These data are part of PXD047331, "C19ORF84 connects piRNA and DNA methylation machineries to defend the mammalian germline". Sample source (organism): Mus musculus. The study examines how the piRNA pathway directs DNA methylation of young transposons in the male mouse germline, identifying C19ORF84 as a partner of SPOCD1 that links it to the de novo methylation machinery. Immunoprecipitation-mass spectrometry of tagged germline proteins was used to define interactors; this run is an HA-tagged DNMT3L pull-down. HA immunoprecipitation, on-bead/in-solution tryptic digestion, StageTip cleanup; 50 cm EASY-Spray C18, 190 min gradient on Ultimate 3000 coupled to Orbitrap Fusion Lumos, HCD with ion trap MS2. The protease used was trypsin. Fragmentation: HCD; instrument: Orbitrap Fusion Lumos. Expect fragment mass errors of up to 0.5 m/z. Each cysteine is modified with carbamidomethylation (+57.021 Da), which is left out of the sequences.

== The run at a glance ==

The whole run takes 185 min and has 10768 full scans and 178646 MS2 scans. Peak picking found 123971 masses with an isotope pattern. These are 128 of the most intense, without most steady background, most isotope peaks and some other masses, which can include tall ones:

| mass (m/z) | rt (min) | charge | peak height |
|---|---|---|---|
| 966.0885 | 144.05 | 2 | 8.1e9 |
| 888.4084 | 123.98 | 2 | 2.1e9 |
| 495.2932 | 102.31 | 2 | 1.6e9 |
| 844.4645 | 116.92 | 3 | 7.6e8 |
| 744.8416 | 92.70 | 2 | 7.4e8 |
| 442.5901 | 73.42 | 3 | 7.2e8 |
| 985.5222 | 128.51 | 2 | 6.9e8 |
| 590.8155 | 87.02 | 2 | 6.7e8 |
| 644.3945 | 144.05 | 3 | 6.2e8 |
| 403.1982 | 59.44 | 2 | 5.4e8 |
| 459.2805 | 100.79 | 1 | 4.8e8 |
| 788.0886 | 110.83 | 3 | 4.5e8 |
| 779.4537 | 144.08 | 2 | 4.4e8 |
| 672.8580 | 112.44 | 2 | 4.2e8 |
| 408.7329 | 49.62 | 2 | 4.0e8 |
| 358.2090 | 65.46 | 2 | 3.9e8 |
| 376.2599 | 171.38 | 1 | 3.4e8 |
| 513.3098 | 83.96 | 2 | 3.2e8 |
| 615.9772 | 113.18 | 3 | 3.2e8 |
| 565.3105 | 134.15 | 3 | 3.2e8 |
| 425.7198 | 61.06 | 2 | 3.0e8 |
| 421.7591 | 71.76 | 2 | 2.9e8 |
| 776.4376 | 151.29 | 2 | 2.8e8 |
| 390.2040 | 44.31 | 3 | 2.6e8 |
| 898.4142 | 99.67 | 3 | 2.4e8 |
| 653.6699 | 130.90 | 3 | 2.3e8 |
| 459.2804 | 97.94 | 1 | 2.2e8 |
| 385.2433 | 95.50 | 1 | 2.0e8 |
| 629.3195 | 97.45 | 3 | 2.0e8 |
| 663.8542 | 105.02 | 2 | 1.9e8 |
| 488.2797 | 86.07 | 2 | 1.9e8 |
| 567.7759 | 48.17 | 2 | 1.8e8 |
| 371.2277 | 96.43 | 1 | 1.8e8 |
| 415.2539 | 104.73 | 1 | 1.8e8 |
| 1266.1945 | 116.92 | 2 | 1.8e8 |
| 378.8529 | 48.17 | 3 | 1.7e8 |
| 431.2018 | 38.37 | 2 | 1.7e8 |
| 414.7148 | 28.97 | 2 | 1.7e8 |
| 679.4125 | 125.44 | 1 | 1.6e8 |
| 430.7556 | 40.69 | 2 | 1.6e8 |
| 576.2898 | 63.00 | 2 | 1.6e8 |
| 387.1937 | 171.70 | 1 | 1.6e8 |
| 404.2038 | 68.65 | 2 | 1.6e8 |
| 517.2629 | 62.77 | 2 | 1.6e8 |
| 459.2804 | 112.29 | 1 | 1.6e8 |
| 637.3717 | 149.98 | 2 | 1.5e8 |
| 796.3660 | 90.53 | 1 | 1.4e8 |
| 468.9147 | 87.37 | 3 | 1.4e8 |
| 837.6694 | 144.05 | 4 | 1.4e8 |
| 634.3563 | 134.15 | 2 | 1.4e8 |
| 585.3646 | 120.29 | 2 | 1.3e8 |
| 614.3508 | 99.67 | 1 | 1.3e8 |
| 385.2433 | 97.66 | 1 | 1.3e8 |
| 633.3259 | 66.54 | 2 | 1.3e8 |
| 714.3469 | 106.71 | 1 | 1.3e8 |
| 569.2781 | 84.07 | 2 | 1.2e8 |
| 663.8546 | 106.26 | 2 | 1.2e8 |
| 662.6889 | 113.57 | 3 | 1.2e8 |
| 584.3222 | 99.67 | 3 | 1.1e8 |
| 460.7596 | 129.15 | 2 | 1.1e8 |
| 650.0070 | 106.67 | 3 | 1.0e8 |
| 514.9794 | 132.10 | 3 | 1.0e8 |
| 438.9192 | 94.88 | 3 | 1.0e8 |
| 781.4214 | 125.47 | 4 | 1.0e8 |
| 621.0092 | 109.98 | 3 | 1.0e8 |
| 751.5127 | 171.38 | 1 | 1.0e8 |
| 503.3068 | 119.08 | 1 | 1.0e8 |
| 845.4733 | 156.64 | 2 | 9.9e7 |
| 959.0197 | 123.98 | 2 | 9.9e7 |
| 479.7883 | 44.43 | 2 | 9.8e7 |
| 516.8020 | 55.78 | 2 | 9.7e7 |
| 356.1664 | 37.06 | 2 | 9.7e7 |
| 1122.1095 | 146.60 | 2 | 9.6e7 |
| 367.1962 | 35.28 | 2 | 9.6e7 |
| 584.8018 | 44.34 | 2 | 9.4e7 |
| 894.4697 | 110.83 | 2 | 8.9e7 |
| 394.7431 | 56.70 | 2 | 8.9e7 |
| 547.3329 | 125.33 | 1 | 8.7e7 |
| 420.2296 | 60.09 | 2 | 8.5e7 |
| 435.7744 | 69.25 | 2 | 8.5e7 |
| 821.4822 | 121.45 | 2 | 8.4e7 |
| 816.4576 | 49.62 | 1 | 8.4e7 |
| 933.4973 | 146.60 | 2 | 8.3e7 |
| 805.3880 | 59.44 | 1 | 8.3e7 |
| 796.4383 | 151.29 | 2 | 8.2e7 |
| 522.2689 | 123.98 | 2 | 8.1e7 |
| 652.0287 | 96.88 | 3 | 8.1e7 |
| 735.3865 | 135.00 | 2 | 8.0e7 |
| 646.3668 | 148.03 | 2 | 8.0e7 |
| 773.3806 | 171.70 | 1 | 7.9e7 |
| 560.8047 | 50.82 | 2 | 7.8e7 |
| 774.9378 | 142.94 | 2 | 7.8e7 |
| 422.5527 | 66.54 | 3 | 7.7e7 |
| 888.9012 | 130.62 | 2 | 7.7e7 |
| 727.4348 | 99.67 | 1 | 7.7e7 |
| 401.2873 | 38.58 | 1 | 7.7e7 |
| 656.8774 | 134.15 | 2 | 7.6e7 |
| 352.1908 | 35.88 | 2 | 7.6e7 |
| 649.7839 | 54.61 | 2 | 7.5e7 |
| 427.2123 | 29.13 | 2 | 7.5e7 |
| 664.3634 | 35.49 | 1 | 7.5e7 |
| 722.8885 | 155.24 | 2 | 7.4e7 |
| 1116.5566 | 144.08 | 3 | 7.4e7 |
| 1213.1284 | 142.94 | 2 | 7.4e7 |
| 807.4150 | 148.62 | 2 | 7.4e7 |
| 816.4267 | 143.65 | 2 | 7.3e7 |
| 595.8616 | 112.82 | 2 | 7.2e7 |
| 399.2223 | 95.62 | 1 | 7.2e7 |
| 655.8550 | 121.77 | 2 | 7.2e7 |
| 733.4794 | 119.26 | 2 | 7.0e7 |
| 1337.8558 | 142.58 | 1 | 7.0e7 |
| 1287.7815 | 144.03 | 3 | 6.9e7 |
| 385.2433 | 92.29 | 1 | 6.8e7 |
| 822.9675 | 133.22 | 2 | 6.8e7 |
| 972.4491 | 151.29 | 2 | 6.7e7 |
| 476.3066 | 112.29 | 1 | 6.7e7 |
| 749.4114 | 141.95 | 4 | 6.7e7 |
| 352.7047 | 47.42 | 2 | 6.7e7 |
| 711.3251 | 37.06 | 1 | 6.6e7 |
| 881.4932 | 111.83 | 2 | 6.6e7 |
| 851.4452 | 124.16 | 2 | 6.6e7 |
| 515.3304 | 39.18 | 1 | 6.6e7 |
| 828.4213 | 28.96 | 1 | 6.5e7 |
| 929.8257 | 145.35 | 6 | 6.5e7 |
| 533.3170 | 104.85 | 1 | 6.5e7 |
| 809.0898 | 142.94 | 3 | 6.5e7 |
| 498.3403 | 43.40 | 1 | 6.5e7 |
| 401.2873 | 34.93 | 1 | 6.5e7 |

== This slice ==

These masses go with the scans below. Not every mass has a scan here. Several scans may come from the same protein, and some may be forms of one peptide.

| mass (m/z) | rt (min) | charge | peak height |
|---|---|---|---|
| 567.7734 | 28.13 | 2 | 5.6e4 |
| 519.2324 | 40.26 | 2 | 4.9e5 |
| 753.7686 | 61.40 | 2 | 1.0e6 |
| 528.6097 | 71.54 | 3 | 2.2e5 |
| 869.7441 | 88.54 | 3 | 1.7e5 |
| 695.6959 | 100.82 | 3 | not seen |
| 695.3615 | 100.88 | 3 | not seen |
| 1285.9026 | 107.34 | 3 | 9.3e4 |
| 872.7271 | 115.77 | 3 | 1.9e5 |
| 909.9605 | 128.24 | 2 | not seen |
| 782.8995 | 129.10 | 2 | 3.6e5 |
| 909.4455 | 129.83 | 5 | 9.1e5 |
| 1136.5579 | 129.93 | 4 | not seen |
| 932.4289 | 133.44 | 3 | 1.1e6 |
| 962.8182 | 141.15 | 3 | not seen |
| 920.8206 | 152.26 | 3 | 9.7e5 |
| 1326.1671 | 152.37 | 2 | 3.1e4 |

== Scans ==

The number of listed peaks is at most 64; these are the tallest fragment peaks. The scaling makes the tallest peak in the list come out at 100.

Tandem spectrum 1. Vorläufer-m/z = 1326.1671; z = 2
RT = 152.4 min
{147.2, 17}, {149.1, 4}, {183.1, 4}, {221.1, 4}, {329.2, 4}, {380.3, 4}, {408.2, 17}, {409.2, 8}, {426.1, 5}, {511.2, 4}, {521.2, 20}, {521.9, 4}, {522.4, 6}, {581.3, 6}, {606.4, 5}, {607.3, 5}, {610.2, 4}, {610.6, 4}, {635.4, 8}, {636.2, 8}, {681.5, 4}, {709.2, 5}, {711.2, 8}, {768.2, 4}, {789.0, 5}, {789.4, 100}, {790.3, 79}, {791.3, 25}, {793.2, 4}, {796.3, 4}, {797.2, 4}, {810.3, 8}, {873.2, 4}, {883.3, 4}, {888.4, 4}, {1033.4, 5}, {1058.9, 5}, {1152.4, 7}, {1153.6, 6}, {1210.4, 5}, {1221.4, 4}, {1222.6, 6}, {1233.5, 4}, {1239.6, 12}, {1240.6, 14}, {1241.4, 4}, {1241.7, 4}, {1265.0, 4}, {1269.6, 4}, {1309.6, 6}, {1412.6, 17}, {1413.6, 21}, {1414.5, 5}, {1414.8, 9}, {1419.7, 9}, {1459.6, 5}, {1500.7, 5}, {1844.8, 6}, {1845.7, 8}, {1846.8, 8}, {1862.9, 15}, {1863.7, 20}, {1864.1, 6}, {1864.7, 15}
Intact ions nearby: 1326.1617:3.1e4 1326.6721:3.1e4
Putative peptide: SLDGAPIGVVDQSPPGEGSVPGPGVISY (probable)
Source protein: Band 4.1-like protein 2 (Epb41l2, O70318)
Peak labels: b2-18 at 183.1; b5-18 at 426.1; y5-17 at 521.2; y6 at 635.4; b7-18 at 636.2; b8 at 711.2; y8 at 789.4; b9 at 810.3; y9 at 888.4; b12 at 1152.4; b12 isotope at 1153.6; b13-18 at 1221.4; b13-17 at 1222.6; b13 at 1239.6; y15 at 1412.6; b20-18 at 1844.8; b20-17 at 1845.7; b20-17 isotope at 1846.8; b20 at 1862.9; b20 isotope at 1863.7

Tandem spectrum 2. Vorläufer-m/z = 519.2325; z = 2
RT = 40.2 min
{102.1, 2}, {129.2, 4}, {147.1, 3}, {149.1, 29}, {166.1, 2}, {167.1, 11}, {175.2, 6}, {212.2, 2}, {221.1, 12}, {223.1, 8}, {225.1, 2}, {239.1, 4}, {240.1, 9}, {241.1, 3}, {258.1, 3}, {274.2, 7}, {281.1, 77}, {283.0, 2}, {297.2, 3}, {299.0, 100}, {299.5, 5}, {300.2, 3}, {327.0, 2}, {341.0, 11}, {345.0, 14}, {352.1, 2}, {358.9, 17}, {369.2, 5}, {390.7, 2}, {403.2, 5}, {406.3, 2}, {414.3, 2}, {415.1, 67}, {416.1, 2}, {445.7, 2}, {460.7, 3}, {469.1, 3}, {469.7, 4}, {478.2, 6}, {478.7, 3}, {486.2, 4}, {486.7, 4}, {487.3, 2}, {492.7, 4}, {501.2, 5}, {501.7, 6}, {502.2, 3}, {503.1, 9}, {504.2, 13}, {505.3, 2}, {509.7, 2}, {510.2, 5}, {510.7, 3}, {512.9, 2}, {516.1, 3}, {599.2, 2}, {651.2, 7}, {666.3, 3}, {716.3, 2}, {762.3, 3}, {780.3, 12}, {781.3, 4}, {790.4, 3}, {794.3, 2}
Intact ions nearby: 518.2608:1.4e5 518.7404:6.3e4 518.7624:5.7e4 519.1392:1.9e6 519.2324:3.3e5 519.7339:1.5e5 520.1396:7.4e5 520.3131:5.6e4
Putative peptide: EQEM[Oxidation]TEVR (secure)
Source protein: Lamin-B2 (Lmnb2, P21619)
Peak labels: a1 at 102.1; y1 at 175.2; b2-18 at 240.1; b2 at 258.1; y2 at 274.2; b3-18 at 369.2; y6^2 at 390.7; y3 at 403.2; y4-18 at 486.2; y4 at 504.2; y4 isotope at 505.3; b4-18 at 516.1; y5 at 651.2; y6-18 at 762.3; y6 at 780.3; y6 isotope at 781.3

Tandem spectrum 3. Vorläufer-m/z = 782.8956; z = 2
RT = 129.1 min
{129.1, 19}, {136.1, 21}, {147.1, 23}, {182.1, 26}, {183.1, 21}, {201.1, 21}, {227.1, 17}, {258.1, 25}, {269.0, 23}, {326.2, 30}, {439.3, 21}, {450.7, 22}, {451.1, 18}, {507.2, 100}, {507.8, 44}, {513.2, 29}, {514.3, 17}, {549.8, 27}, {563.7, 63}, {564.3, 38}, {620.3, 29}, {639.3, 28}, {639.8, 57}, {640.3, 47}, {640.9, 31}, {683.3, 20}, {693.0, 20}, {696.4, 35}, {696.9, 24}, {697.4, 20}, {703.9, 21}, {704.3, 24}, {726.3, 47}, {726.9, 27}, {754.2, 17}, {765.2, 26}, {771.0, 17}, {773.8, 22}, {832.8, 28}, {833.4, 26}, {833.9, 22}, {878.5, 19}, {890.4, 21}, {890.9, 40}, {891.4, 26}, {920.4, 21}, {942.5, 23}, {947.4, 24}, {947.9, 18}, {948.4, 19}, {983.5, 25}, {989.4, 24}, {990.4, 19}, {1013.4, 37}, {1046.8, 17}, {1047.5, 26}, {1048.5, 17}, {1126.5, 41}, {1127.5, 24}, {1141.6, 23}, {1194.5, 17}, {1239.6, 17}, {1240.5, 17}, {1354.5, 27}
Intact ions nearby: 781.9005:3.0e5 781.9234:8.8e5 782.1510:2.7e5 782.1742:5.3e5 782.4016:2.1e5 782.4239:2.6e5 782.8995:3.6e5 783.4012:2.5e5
Putative peptide: LPCSFVTHALLGSY (secure)
Source protein: Band 4.1-like protein 2 (Epb41l2, O70318) (or a close relative)
Peak labels: Imm-Y at 136.1; y1 at 182.1; y2 at 269.0; y3 at 326.2; y4 at 439.3; b9^2 at 507.2; b10^2 at 563.7; b11^2 at 620.3; b6 at 704.3; y13^2 at 726.3; prec-18^2 at 773.8; b8 or y9-18 at 942.5; b9 at 1013.4; b10 at 1126.5; b10 isotope at 1127.5; y11 at 1194.5; b11 at 1239.6; y12 at 1354.5

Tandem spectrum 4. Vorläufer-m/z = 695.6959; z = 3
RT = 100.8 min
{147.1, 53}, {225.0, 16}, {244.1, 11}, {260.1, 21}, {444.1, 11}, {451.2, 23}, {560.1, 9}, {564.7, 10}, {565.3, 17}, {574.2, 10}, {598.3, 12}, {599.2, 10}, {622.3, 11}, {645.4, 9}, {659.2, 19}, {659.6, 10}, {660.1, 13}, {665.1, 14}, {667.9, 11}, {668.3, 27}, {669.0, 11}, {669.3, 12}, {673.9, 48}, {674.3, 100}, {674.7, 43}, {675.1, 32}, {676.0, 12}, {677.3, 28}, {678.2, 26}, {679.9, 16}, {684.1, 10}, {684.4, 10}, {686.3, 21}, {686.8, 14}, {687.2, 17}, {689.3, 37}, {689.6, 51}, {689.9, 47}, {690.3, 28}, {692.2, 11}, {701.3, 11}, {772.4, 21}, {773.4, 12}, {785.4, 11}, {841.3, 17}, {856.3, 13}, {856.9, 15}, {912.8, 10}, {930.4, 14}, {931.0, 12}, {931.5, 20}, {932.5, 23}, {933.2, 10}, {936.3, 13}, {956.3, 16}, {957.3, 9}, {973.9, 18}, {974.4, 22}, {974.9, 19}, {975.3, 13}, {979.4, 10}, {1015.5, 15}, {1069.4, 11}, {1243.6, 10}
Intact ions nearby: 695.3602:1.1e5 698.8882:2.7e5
Putative peptide: HSNLM[Oxidation]LEDLDKAQEAILK selected as M+1 (secure)
Source protein: Band 4.1-like protein 2 (Epb41l2, O70318)
Peak labels: y1 at 147.1; b2 at 225.0; y2 at 260.1; y4 at 444.1; y10^2 at 564.7; y11^2 at 622.3; y6-17 or a6 at 684.4; y12^2 at 686.8; prec-18^3 at 689.6; b12^2 at 692.2; y6 at 701.3; y7 at 772.4; y7 isotope at 773.4; b7 at 841.3; b15^2 at 856.9; b16^2 at 912.8; y16^2 at 930.4; b8 at 956.3; b8 isotope at 957.3; y17^2 at 974.4; y9 at 1015.5; b9 at 1069.4; y11 at 1243.6

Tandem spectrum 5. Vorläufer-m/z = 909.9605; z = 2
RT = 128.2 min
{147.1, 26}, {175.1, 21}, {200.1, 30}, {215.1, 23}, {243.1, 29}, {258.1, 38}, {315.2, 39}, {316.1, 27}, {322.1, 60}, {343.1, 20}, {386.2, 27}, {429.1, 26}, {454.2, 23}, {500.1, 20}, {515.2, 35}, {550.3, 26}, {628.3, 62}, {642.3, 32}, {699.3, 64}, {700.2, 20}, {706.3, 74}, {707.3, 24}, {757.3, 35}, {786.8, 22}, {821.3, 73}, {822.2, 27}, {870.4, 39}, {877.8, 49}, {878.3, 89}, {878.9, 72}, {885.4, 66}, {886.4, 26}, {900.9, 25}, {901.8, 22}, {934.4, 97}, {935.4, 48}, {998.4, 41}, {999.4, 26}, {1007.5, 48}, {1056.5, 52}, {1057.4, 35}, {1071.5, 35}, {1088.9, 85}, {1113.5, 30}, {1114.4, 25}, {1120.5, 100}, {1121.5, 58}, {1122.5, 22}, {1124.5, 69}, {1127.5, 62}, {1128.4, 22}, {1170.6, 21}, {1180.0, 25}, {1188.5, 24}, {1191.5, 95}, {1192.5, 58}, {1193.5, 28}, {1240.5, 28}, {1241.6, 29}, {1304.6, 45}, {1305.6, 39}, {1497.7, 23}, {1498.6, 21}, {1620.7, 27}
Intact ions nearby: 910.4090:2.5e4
Putative peptide: AKDAELAWIDGVLDM[Oxidation]R (secure)
Source protein: Cleavage and polyadenylation specificity factor subunit 2 (Cpsf2, O35218)
Peak labels: y1 at 175.1; b2 at 200.1; b3 at 315.2; y2 at 322.1; b4 at 386.2; b5 at 515.2; y4 at 550.3; b6 at 628.3; b7 at 699.3; b7 isotope at 700.2; y6 at 706.3; y6 isotope at 707.3; y7 at 821.3; y7 isotope at 822.2; b8 at 885.4; b8 isotope at 886.4; prec-18^2 at 900.9; y8 at 934.4; y8 isotope at 935.4; b9 at 998.4; b9 isotope at 999.4; b10 at 1113.5; b10 isotope at 1114.4; y9 at 1120.5; y9 isotope at 1121.5; b11 at 1170.6; y10 at 1191.5; y10 isotope at 1192.5; a12 at 1241.6; y11 at 1304.6; y11 isotope at 1305.6; b14 at 1497.7; b14 isotope at 1498.6

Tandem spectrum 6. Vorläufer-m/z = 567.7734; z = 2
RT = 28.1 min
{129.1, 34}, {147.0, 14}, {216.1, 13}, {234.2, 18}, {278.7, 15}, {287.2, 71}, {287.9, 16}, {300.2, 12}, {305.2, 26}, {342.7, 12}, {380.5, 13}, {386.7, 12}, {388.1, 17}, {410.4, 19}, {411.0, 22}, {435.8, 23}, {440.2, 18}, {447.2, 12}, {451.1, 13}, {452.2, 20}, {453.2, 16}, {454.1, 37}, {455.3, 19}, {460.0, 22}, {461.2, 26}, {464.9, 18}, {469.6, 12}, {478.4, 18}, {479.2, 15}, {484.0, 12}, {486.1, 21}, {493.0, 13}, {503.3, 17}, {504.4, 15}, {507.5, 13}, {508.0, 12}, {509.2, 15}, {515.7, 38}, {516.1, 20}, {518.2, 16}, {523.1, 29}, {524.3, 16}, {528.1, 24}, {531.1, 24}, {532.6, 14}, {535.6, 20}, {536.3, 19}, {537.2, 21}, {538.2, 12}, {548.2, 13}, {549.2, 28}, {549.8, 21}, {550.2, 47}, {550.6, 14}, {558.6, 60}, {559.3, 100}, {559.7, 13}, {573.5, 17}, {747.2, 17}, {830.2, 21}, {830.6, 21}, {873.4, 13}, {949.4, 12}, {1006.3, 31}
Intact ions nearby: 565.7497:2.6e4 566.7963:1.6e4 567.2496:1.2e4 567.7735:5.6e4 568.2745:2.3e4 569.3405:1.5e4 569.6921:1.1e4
Putative peptide: KGSDQAGADASK (secure)
Source protein: Band 4.1-like protein 2 (Epb41l2, O70318)
Peak labels: y1-18 at 129.1; y1 at 147.0; y2 at 234.2; y3 at 305.2; b4 at 388.1; b5 at 516.1; y6-17 at 531.1; y6 at 548.2; prec-18^2 at 558.6; y8 at 747.2; b9 at 830.2; y10 at 949.4; y11 at 1006.3

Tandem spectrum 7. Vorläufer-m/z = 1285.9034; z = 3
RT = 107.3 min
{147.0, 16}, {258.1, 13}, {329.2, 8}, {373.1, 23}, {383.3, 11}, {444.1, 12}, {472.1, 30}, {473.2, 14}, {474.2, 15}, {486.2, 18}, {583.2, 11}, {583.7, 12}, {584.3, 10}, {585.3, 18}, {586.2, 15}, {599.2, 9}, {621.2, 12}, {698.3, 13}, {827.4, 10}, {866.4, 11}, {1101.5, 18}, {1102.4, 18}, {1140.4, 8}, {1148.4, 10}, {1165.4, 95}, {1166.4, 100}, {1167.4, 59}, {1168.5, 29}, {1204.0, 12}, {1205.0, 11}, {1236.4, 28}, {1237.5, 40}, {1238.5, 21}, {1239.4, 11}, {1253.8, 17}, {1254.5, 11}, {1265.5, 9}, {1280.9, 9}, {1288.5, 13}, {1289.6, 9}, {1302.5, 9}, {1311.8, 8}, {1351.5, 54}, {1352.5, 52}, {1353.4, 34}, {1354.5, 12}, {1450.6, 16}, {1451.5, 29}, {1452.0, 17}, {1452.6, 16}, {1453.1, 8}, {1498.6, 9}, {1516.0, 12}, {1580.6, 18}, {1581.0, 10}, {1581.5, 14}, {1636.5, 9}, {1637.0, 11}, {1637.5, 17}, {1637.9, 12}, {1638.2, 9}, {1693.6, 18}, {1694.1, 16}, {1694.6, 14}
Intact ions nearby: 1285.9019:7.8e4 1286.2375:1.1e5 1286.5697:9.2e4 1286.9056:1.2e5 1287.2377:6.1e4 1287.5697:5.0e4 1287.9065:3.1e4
Putative peptide: VDTGVILEEGELKDDGEDSEM[Oxidation]QVDAPSDSSAM[Oxidation]AQQK (probable)
Source protein: Cleavage and polyadenylation specificity factor subunit 2 (Cpsf2, O35218)
Peak labels: y1 at 147.0; y2-17 at 258.1; b4 at 373.1; a5 at 444.1; b5 at 472.1; y4 at 474.2; y11^2 at 583.2; b6 at 585.3; y5 at 621.2; b7 at 698.3; b8 at 827.4; y8 at 866.4; y11-17 at 1148.4; y11 at 1165.4; b22^2 at 1204.0; y12 at 1236.4; y23^2 or b12-18 at 1237.5; y13 at 1351.5; y13 isotope at 1352.5; y14 or y27^2 at 1450.6; b14 at 1498.6; y30^2 at 1636.5

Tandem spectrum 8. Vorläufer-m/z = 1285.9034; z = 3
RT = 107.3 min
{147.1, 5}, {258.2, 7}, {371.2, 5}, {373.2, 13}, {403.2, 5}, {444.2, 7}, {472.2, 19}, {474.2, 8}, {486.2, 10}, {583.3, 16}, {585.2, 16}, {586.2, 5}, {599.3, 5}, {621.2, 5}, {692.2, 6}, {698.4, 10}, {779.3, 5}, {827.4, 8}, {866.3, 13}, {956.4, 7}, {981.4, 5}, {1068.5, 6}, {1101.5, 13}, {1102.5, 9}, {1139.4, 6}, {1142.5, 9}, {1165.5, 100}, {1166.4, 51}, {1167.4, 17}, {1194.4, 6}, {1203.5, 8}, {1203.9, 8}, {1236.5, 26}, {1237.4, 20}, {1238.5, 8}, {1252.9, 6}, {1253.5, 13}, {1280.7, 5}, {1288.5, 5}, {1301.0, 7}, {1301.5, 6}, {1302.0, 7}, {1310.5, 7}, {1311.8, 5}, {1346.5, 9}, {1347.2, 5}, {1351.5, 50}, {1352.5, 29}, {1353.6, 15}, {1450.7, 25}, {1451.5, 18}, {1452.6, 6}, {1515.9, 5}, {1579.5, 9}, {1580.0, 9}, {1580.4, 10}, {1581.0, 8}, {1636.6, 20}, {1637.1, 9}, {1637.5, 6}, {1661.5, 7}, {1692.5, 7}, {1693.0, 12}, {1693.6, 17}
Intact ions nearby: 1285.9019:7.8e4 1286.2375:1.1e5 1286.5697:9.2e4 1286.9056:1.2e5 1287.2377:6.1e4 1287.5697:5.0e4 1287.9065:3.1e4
The same precursor as scan 7 and at about the same time. Recurring here: that scan's y4, y5, y8, y11, y11^2, y12, y13 and y30^2.
Putative peptide: VDTGVILEEGELKDDGEDSEM[Oxidation]QVDAPSDSSAM[Oxidation]AQQK (secure)
Source protein: Cleavage and polyadenylation specificity factor subunit 2 (Cpsf2, O35218)
Peak labels: y1 at 147.1; y2-17 at 258.2; b4 at 373.2; y3 at 403.2; a5 at 444.2; b5 at 472.2; y4 at 474.2; y11^2 at 583.3; b6 at 585.2; b6 isotope at 586.2; y5 at 621.2; b7 at 698.4; y7 at 779.3; b8 at 827.4; y8 at 866.3; b9 at 956.4; y9 at 981.4; y10 at 1068.5; b21^2 at 1139.4; b11 at 1142.5; y11 at 1165.5; y11 isotope at 1166.4; b22^2 at 1203.5; y12 at 1236.5; y12 isotope at 1237.4; y24^2 at 1301.0; b24^2 at 1310.5; b25^2 at 1346.5; y13 at 1351.5; y13 isotope at 1352.5; y14 or y27^2 at 1450.7; y29^2 at 1580.0; y30^2 at 1636.6; y31^2 at 1693.0

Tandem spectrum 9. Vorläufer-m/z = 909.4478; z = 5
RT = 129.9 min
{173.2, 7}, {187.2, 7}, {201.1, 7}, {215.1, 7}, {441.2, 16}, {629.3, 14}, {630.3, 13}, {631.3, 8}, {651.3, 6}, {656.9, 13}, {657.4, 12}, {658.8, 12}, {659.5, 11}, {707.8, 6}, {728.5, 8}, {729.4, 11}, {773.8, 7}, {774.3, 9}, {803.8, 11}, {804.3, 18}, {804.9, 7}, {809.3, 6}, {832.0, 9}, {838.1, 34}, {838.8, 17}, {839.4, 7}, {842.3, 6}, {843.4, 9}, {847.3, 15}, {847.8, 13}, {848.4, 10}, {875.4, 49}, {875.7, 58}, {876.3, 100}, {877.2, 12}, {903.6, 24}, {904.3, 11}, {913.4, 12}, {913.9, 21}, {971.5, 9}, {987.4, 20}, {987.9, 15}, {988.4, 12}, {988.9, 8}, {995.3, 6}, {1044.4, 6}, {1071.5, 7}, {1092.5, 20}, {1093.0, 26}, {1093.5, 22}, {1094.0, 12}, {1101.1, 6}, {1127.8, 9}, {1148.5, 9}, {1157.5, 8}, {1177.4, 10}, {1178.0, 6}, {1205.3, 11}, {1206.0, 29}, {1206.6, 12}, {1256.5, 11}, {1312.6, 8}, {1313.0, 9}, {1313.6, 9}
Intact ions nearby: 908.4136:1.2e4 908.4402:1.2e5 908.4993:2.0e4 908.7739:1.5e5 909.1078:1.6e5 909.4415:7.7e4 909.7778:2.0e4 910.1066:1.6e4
Putative peptide: SLFGEDEKELGEETEIIPTLEPLPPHEVPGHQSVFM[Oxidation]NEPR (probable)
Source protein: Cleavage and polyadenylation specificity factor subunit 2 (Cpsf2, O35218)
Peak labels: a2 at 173.2; b2 at 201.1; y11^2 at 659.5; y12^2 at 707.8; y6 at 809.3; y22^3 at 843.4; b15^2 at 847.3; y23^3 at 875.7; y24^3 at 913.4; y8 at 995.3; y19^2 at 1092.5; b10 at 1148.5; y20^2 at 1157.5; y23^2 at 1313.0

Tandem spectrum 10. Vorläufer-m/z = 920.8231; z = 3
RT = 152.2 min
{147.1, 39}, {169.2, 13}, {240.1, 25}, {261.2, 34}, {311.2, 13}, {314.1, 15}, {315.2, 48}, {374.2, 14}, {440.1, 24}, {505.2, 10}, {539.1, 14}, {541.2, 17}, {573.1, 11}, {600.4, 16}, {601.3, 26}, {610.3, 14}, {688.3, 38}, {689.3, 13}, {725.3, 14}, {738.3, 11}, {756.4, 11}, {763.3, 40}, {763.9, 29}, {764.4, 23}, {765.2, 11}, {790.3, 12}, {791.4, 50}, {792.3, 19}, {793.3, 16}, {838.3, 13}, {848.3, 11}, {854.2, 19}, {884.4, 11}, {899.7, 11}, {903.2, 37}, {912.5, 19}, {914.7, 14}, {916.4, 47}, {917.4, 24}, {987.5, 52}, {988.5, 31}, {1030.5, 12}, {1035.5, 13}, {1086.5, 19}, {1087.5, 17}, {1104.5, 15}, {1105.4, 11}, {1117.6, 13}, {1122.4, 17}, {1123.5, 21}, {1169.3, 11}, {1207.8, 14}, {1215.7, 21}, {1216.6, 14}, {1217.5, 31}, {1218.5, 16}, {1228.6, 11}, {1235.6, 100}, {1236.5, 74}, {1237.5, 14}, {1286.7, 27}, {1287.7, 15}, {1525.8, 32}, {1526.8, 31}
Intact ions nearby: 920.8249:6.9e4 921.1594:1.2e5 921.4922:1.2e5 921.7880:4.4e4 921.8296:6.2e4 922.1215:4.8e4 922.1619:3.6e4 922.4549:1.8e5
Putative peptide: KYAVDDVPFSIPAAAEVADLSNIINK (secure)
Source protein: Ribosome biogenesis protein WDR12 (Wdr12, Q9JJA4)
Peak labels: y1 at 147.1; y2 at 261.2; y3 at 374.2; y5 at 601.3; y6 at 688.3; y6 isotope at 689.3; b14^2 at 738.3; y15^2 at 763.3; b7 at 791.4; b7 isotope at 792.3; b16^2 at 838.3; y8 at 916.4; y8 isotope at 917.4; y9 at 987.5; y9 isotope at 988.5; b9 at 1035.5; y10 at 1086.5; b10-18 at 1104.5; b10-18 isotope at 1105.4; b10 at 1122.4; y11 at 1215.7; y11 isotope at 1216.6; b11-18 at 1217.5; b11 at 1235.6; b11 isotope at 1236.5; y12 at 1286.7; y12 isotope at 1287.7; y15 at 1525.8; y15 isotope at 1526.8

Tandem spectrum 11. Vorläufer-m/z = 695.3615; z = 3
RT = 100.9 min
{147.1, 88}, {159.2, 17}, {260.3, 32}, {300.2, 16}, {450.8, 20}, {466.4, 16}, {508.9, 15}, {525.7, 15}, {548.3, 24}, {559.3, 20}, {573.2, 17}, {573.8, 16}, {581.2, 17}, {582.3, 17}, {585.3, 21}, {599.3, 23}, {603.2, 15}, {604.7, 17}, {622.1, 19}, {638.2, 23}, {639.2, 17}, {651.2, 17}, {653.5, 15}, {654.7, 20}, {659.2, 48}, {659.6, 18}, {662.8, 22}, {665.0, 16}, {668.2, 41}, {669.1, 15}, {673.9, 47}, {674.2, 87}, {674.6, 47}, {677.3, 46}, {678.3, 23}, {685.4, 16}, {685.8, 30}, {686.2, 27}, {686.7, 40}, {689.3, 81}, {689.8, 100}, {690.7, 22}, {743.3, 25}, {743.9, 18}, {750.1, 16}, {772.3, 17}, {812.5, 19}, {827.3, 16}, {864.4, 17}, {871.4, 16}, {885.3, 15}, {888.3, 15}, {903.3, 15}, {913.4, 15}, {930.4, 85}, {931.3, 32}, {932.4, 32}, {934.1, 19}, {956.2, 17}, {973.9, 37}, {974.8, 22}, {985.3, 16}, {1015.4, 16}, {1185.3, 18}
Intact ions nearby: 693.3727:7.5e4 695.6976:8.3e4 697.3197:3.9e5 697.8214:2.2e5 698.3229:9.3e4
Putative peptide: HSNLM[Oxidation]LEDLDKAQEAILK (secure)
Source protein: Band 4.1-like protein 2 (Epb41l2, O70318)
Peak labels: y1 at 147.1; y2 at 260.3; b5^2 at 300.2; y8^2 at 450.8; y5 at 573.2; b5-18 at 581.2; b5 at 599.3; y12^2 at 686.7; prec-18^3 at 689.8; y13^2 at 743.9; y7 at 772.3; b16^2 at 913.4; y16^2 at 930.4; y17^2 at 973.9

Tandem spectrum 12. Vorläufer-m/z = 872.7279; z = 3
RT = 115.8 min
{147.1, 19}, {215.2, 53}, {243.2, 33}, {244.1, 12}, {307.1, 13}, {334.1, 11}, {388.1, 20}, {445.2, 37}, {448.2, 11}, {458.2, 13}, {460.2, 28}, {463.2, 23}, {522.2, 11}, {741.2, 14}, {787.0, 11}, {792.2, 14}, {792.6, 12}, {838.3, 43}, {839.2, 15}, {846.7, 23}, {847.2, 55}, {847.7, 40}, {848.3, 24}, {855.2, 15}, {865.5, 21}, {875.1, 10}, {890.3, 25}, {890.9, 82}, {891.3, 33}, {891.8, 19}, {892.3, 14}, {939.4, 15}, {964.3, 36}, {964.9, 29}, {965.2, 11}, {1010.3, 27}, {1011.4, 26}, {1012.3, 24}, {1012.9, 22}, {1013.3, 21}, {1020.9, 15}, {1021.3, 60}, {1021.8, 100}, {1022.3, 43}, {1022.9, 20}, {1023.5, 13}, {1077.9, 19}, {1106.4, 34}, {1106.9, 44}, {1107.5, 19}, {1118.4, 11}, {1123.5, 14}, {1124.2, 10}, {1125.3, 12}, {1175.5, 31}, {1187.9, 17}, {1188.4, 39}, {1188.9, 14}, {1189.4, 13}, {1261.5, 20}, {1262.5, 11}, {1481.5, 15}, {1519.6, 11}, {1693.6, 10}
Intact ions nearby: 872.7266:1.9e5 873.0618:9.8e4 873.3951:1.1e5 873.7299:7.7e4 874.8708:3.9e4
Putative peptide: unidentified

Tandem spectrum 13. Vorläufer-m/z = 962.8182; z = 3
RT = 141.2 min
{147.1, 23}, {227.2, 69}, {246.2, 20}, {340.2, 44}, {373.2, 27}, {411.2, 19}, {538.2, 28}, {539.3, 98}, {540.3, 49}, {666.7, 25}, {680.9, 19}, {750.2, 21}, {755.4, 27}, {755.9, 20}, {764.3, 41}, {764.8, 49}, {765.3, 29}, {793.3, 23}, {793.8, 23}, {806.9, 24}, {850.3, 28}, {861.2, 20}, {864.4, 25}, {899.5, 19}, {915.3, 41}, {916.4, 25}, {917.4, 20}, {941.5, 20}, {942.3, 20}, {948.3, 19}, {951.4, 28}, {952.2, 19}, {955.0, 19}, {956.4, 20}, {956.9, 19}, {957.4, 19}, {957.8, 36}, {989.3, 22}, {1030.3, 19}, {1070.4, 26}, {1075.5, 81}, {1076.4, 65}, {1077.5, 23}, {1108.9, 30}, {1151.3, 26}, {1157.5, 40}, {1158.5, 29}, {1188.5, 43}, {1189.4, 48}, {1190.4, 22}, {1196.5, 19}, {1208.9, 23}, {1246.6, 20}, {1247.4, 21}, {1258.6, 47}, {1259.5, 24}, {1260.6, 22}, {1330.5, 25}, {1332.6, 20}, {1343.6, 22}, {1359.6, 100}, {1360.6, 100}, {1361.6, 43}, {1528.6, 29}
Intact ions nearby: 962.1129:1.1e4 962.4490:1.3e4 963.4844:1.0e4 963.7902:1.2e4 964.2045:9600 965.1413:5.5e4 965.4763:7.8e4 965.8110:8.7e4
Putative peptide: VNGEVPHLDLDGLPEIICCSEPPVVK (secure)
Source protein: Band 4.1-like protein 2 (Epb41l2, O70318)
Peak labels: y1 at 147.1; y2 at 246.2; y9^2 or b10^2 at 538.2; y5 at 539.3; y7 at 755.4; y13^2 at 764.8; b15^2 at 793.8; b16^2 at 850.3; y8 at 915.3; y8 isotope at 916.4; prec-18^3 at 956.9; y9 at 1075.5; y9 isotope at 1076.4; y10 at 1188.5; b11 at 1189.4; b11 isotope at 1190.4; b12 at 1246.6; b13 at 1359.6; b13 isotope at 1360.6

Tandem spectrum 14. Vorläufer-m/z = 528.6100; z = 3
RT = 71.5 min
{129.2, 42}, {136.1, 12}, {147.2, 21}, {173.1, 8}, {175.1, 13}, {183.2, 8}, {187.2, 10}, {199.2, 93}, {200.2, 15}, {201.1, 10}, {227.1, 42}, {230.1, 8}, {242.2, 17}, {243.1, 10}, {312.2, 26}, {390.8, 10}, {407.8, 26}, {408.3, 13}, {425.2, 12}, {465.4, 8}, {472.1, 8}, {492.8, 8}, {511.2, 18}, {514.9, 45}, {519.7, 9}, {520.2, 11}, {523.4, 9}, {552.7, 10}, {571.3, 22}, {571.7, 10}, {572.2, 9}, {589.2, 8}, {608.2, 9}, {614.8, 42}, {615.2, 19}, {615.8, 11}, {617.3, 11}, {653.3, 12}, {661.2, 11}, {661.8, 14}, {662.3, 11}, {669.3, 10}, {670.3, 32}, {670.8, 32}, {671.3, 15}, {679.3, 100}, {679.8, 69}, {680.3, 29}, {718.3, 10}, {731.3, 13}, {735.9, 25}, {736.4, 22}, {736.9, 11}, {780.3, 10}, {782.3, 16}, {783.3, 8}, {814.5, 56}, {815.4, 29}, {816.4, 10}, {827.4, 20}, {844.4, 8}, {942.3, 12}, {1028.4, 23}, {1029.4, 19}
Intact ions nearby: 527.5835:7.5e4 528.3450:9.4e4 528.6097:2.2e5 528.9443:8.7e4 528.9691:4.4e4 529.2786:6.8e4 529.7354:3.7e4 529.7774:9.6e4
Putative peptide: LLESISNSSNNIHR (secure)
Source protein: Protein maelstrom homolog (Mael, Q8BVN9)
Peak labels: y1 at 175.1; a2 at 199.2; b2 at 227.1; y2 at 312.2; y3-17 at 408.3; y3 at 425.2; y9^2 at 514.9; b10^2 at 523.4; y10^2 or b11-18^2 at 571.3; y11^2 at 614.8; y5 at 653.3; y12-18^2 at 670.3; y12^2 at 679.3; y13^2 at 735.9; y7 at 827.4; b8 at 844.4; y9 at 1028.4; y9 isotope at 1029.4

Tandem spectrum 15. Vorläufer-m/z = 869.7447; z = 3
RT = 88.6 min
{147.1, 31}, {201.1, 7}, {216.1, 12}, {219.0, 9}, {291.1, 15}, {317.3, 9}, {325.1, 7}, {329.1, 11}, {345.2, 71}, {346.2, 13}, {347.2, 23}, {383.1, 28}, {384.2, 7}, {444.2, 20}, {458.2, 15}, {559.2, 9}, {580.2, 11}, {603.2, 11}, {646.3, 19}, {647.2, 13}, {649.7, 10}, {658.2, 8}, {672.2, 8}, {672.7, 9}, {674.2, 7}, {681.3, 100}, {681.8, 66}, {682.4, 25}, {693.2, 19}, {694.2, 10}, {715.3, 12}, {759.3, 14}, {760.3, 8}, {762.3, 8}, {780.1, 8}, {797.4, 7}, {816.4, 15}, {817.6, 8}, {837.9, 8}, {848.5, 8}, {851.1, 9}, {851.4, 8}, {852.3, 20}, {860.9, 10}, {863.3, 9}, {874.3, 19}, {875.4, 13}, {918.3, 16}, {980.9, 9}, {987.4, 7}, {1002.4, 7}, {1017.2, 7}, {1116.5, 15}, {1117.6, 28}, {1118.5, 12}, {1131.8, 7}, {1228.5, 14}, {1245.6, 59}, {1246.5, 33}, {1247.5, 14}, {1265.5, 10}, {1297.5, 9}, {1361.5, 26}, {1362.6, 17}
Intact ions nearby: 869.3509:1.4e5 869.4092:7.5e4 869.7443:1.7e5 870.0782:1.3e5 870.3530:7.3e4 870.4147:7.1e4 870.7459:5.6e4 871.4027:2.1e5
Putative peptide: SKLESGLTNGEEPM[Oxidation]DQDLSDVPTK selected as M+1 (probable)
Source protein: Cleavage and polyadenylation specificity factor subunit 2 (Cpsf2, O35218)
Peak labels: y1 at 147.1; b2 at 216.1; b3 at 329.1; y3 at 345.2; y4 at 444.2; b4 at 458.2; y5 or y10^2 at 559.2; y6 at 646.3; y12^2 at 681.3; b7 at 715.3; y7 at 759.3; y7 isotope at 760.3; b8 at 816.4; b8 isotope at 817.6; y8 at 874.3; y8 isotope at 875.4; b18^2 at 980.9; b10 at 987.4; y9 at 1002.4; b11 at 1116.5; y10 at 1117.6; y10 isotope at 1118.5; b21^2 at 1131.8; b12-17 at 1228.5; b12 at 1245.6; b12 isotope at 1246.5; y12 at 1361.5; y12 isotope at 1362.6

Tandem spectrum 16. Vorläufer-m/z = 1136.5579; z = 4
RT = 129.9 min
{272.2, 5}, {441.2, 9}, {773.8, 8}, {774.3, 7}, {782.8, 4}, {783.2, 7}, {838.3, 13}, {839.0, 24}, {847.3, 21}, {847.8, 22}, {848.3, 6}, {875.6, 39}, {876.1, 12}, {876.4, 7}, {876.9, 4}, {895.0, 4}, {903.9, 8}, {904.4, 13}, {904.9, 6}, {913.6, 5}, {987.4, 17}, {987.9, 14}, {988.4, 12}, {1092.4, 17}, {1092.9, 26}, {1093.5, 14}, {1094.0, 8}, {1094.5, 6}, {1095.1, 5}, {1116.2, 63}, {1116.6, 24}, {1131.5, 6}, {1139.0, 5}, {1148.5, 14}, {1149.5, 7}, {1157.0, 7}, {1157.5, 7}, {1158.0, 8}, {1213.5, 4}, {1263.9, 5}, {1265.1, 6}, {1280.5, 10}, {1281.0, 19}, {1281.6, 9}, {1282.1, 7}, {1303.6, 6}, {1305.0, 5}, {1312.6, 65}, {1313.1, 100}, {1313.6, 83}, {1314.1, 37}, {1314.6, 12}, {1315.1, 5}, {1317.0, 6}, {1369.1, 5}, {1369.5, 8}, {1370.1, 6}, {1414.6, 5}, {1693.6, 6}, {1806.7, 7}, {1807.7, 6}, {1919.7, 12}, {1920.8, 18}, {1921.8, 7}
Same neutral mass as scan 9, in a different charge state and at about the same time. Shared peaks include that scan's b10, y19^2, y20^2, y23^2 and y23^3.
Putative peptide: SLFGEDEKELGEETEIIPTLEPLPPHEVPGHQSVFM[Oxidation]NEPR (probable)
Source protein: Cleavage and polyadenylation specificity factor subunit 2 (Cpsf2, O35218)
Peak labels: y2 at 272.2; b14^2 at 782.8; b15^2 at 847.8; y23^3 at 875.6; b16^2 at 904.4; y17^2 at 987.4; y19^2 at 1092.9; b20^2 at 1116.2; b10-17 at 1131.5; b10 at 1148.5; b10 isotope at 1149.5; y20^2 at 1157.5; y23-18^2 at 1303.6; y23^2 at 1313.1; y24^2 at 1369.5; y12 at 1414.6; b15 at 1693.6; b16 at 1806.7; b16 isotope at 1807.7; b17 at 1919.7; b17 isotope at 1920.8

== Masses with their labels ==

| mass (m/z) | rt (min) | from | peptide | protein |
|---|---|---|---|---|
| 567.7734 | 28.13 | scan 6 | KGSDQAGADASK | Epb41l2 |
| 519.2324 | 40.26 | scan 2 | EQEM[Oxidation]TEVR | Lmnb2 |
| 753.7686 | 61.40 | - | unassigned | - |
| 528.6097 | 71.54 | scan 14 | LLESISNSSNNIHR | Mael |
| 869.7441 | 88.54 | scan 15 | SKLESGLTNGEEPM[Oxidation]DQDLSDVPTK selected as M+1 | Cpsf2 |
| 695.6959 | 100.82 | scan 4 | HSNLM[Oxidation]LEDLDKAQEAILK selected as M+1 | Epb41l2 |
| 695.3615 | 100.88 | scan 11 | HSNLM[Oxidation]LEDLDKAQEAILK | Epb41l2 |
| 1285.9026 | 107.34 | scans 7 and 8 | VDTGVILEEGELKDDGEDSEM[Oxidation]QVDAPSDSSAM[Oxidation]AQQK | Cpsf2 |
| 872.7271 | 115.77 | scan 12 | unassigned | - |
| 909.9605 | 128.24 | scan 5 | AKDAELAWIDGVLDM[Oxidation]R | Cpsf2 |
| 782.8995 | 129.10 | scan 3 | LPCSFVTHALLGSY | Epb41l2 (or a close relative) |
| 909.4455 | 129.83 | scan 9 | SLFGEDEKELGEETEIIPTLEPLPPHEVPGHQSVFM[Oxidation]NEPR | Cpsf2 |
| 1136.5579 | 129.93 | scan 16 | SLFGEDEKELGEETEIIPTLEPLPPHEVPGHQSVFM[Oxidation]NEPR | Cpsf2 |
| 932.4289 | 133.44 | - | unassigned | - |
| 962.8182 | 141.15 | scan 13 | VNGEVPHLDLDGLPEIICCSEPPVVK | Epb41l2 |
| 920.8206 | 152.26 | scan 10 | KYAVDDVPFSIPAAAEVADLSNIINK | Wdr12 |
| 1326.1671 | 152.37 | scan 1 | SLDGAPIGVVDQSPPGEGSVPGPGVISY | Epb41l2 |

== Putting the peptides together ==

- Scans 1, 3, 4, 6, 11 and 13: 5 peptides of Band 4.1-like protein 2 (Epb41l2, O70318). These scans cover residues 13-24, 319-332, 543-570, 609-626 and 832-857 of its 988 residues. 1 of the peptides could also come from a close relative.
- Scans 5, 7, 8, 9, 15 and 16: 4 peptides of Cleavage and polyadenylation specificity factor subunit 2 (Cpsf2, O35218). These scans cover residues 498-521, 623-638, 642-677 and 681-720 of its 782 residues.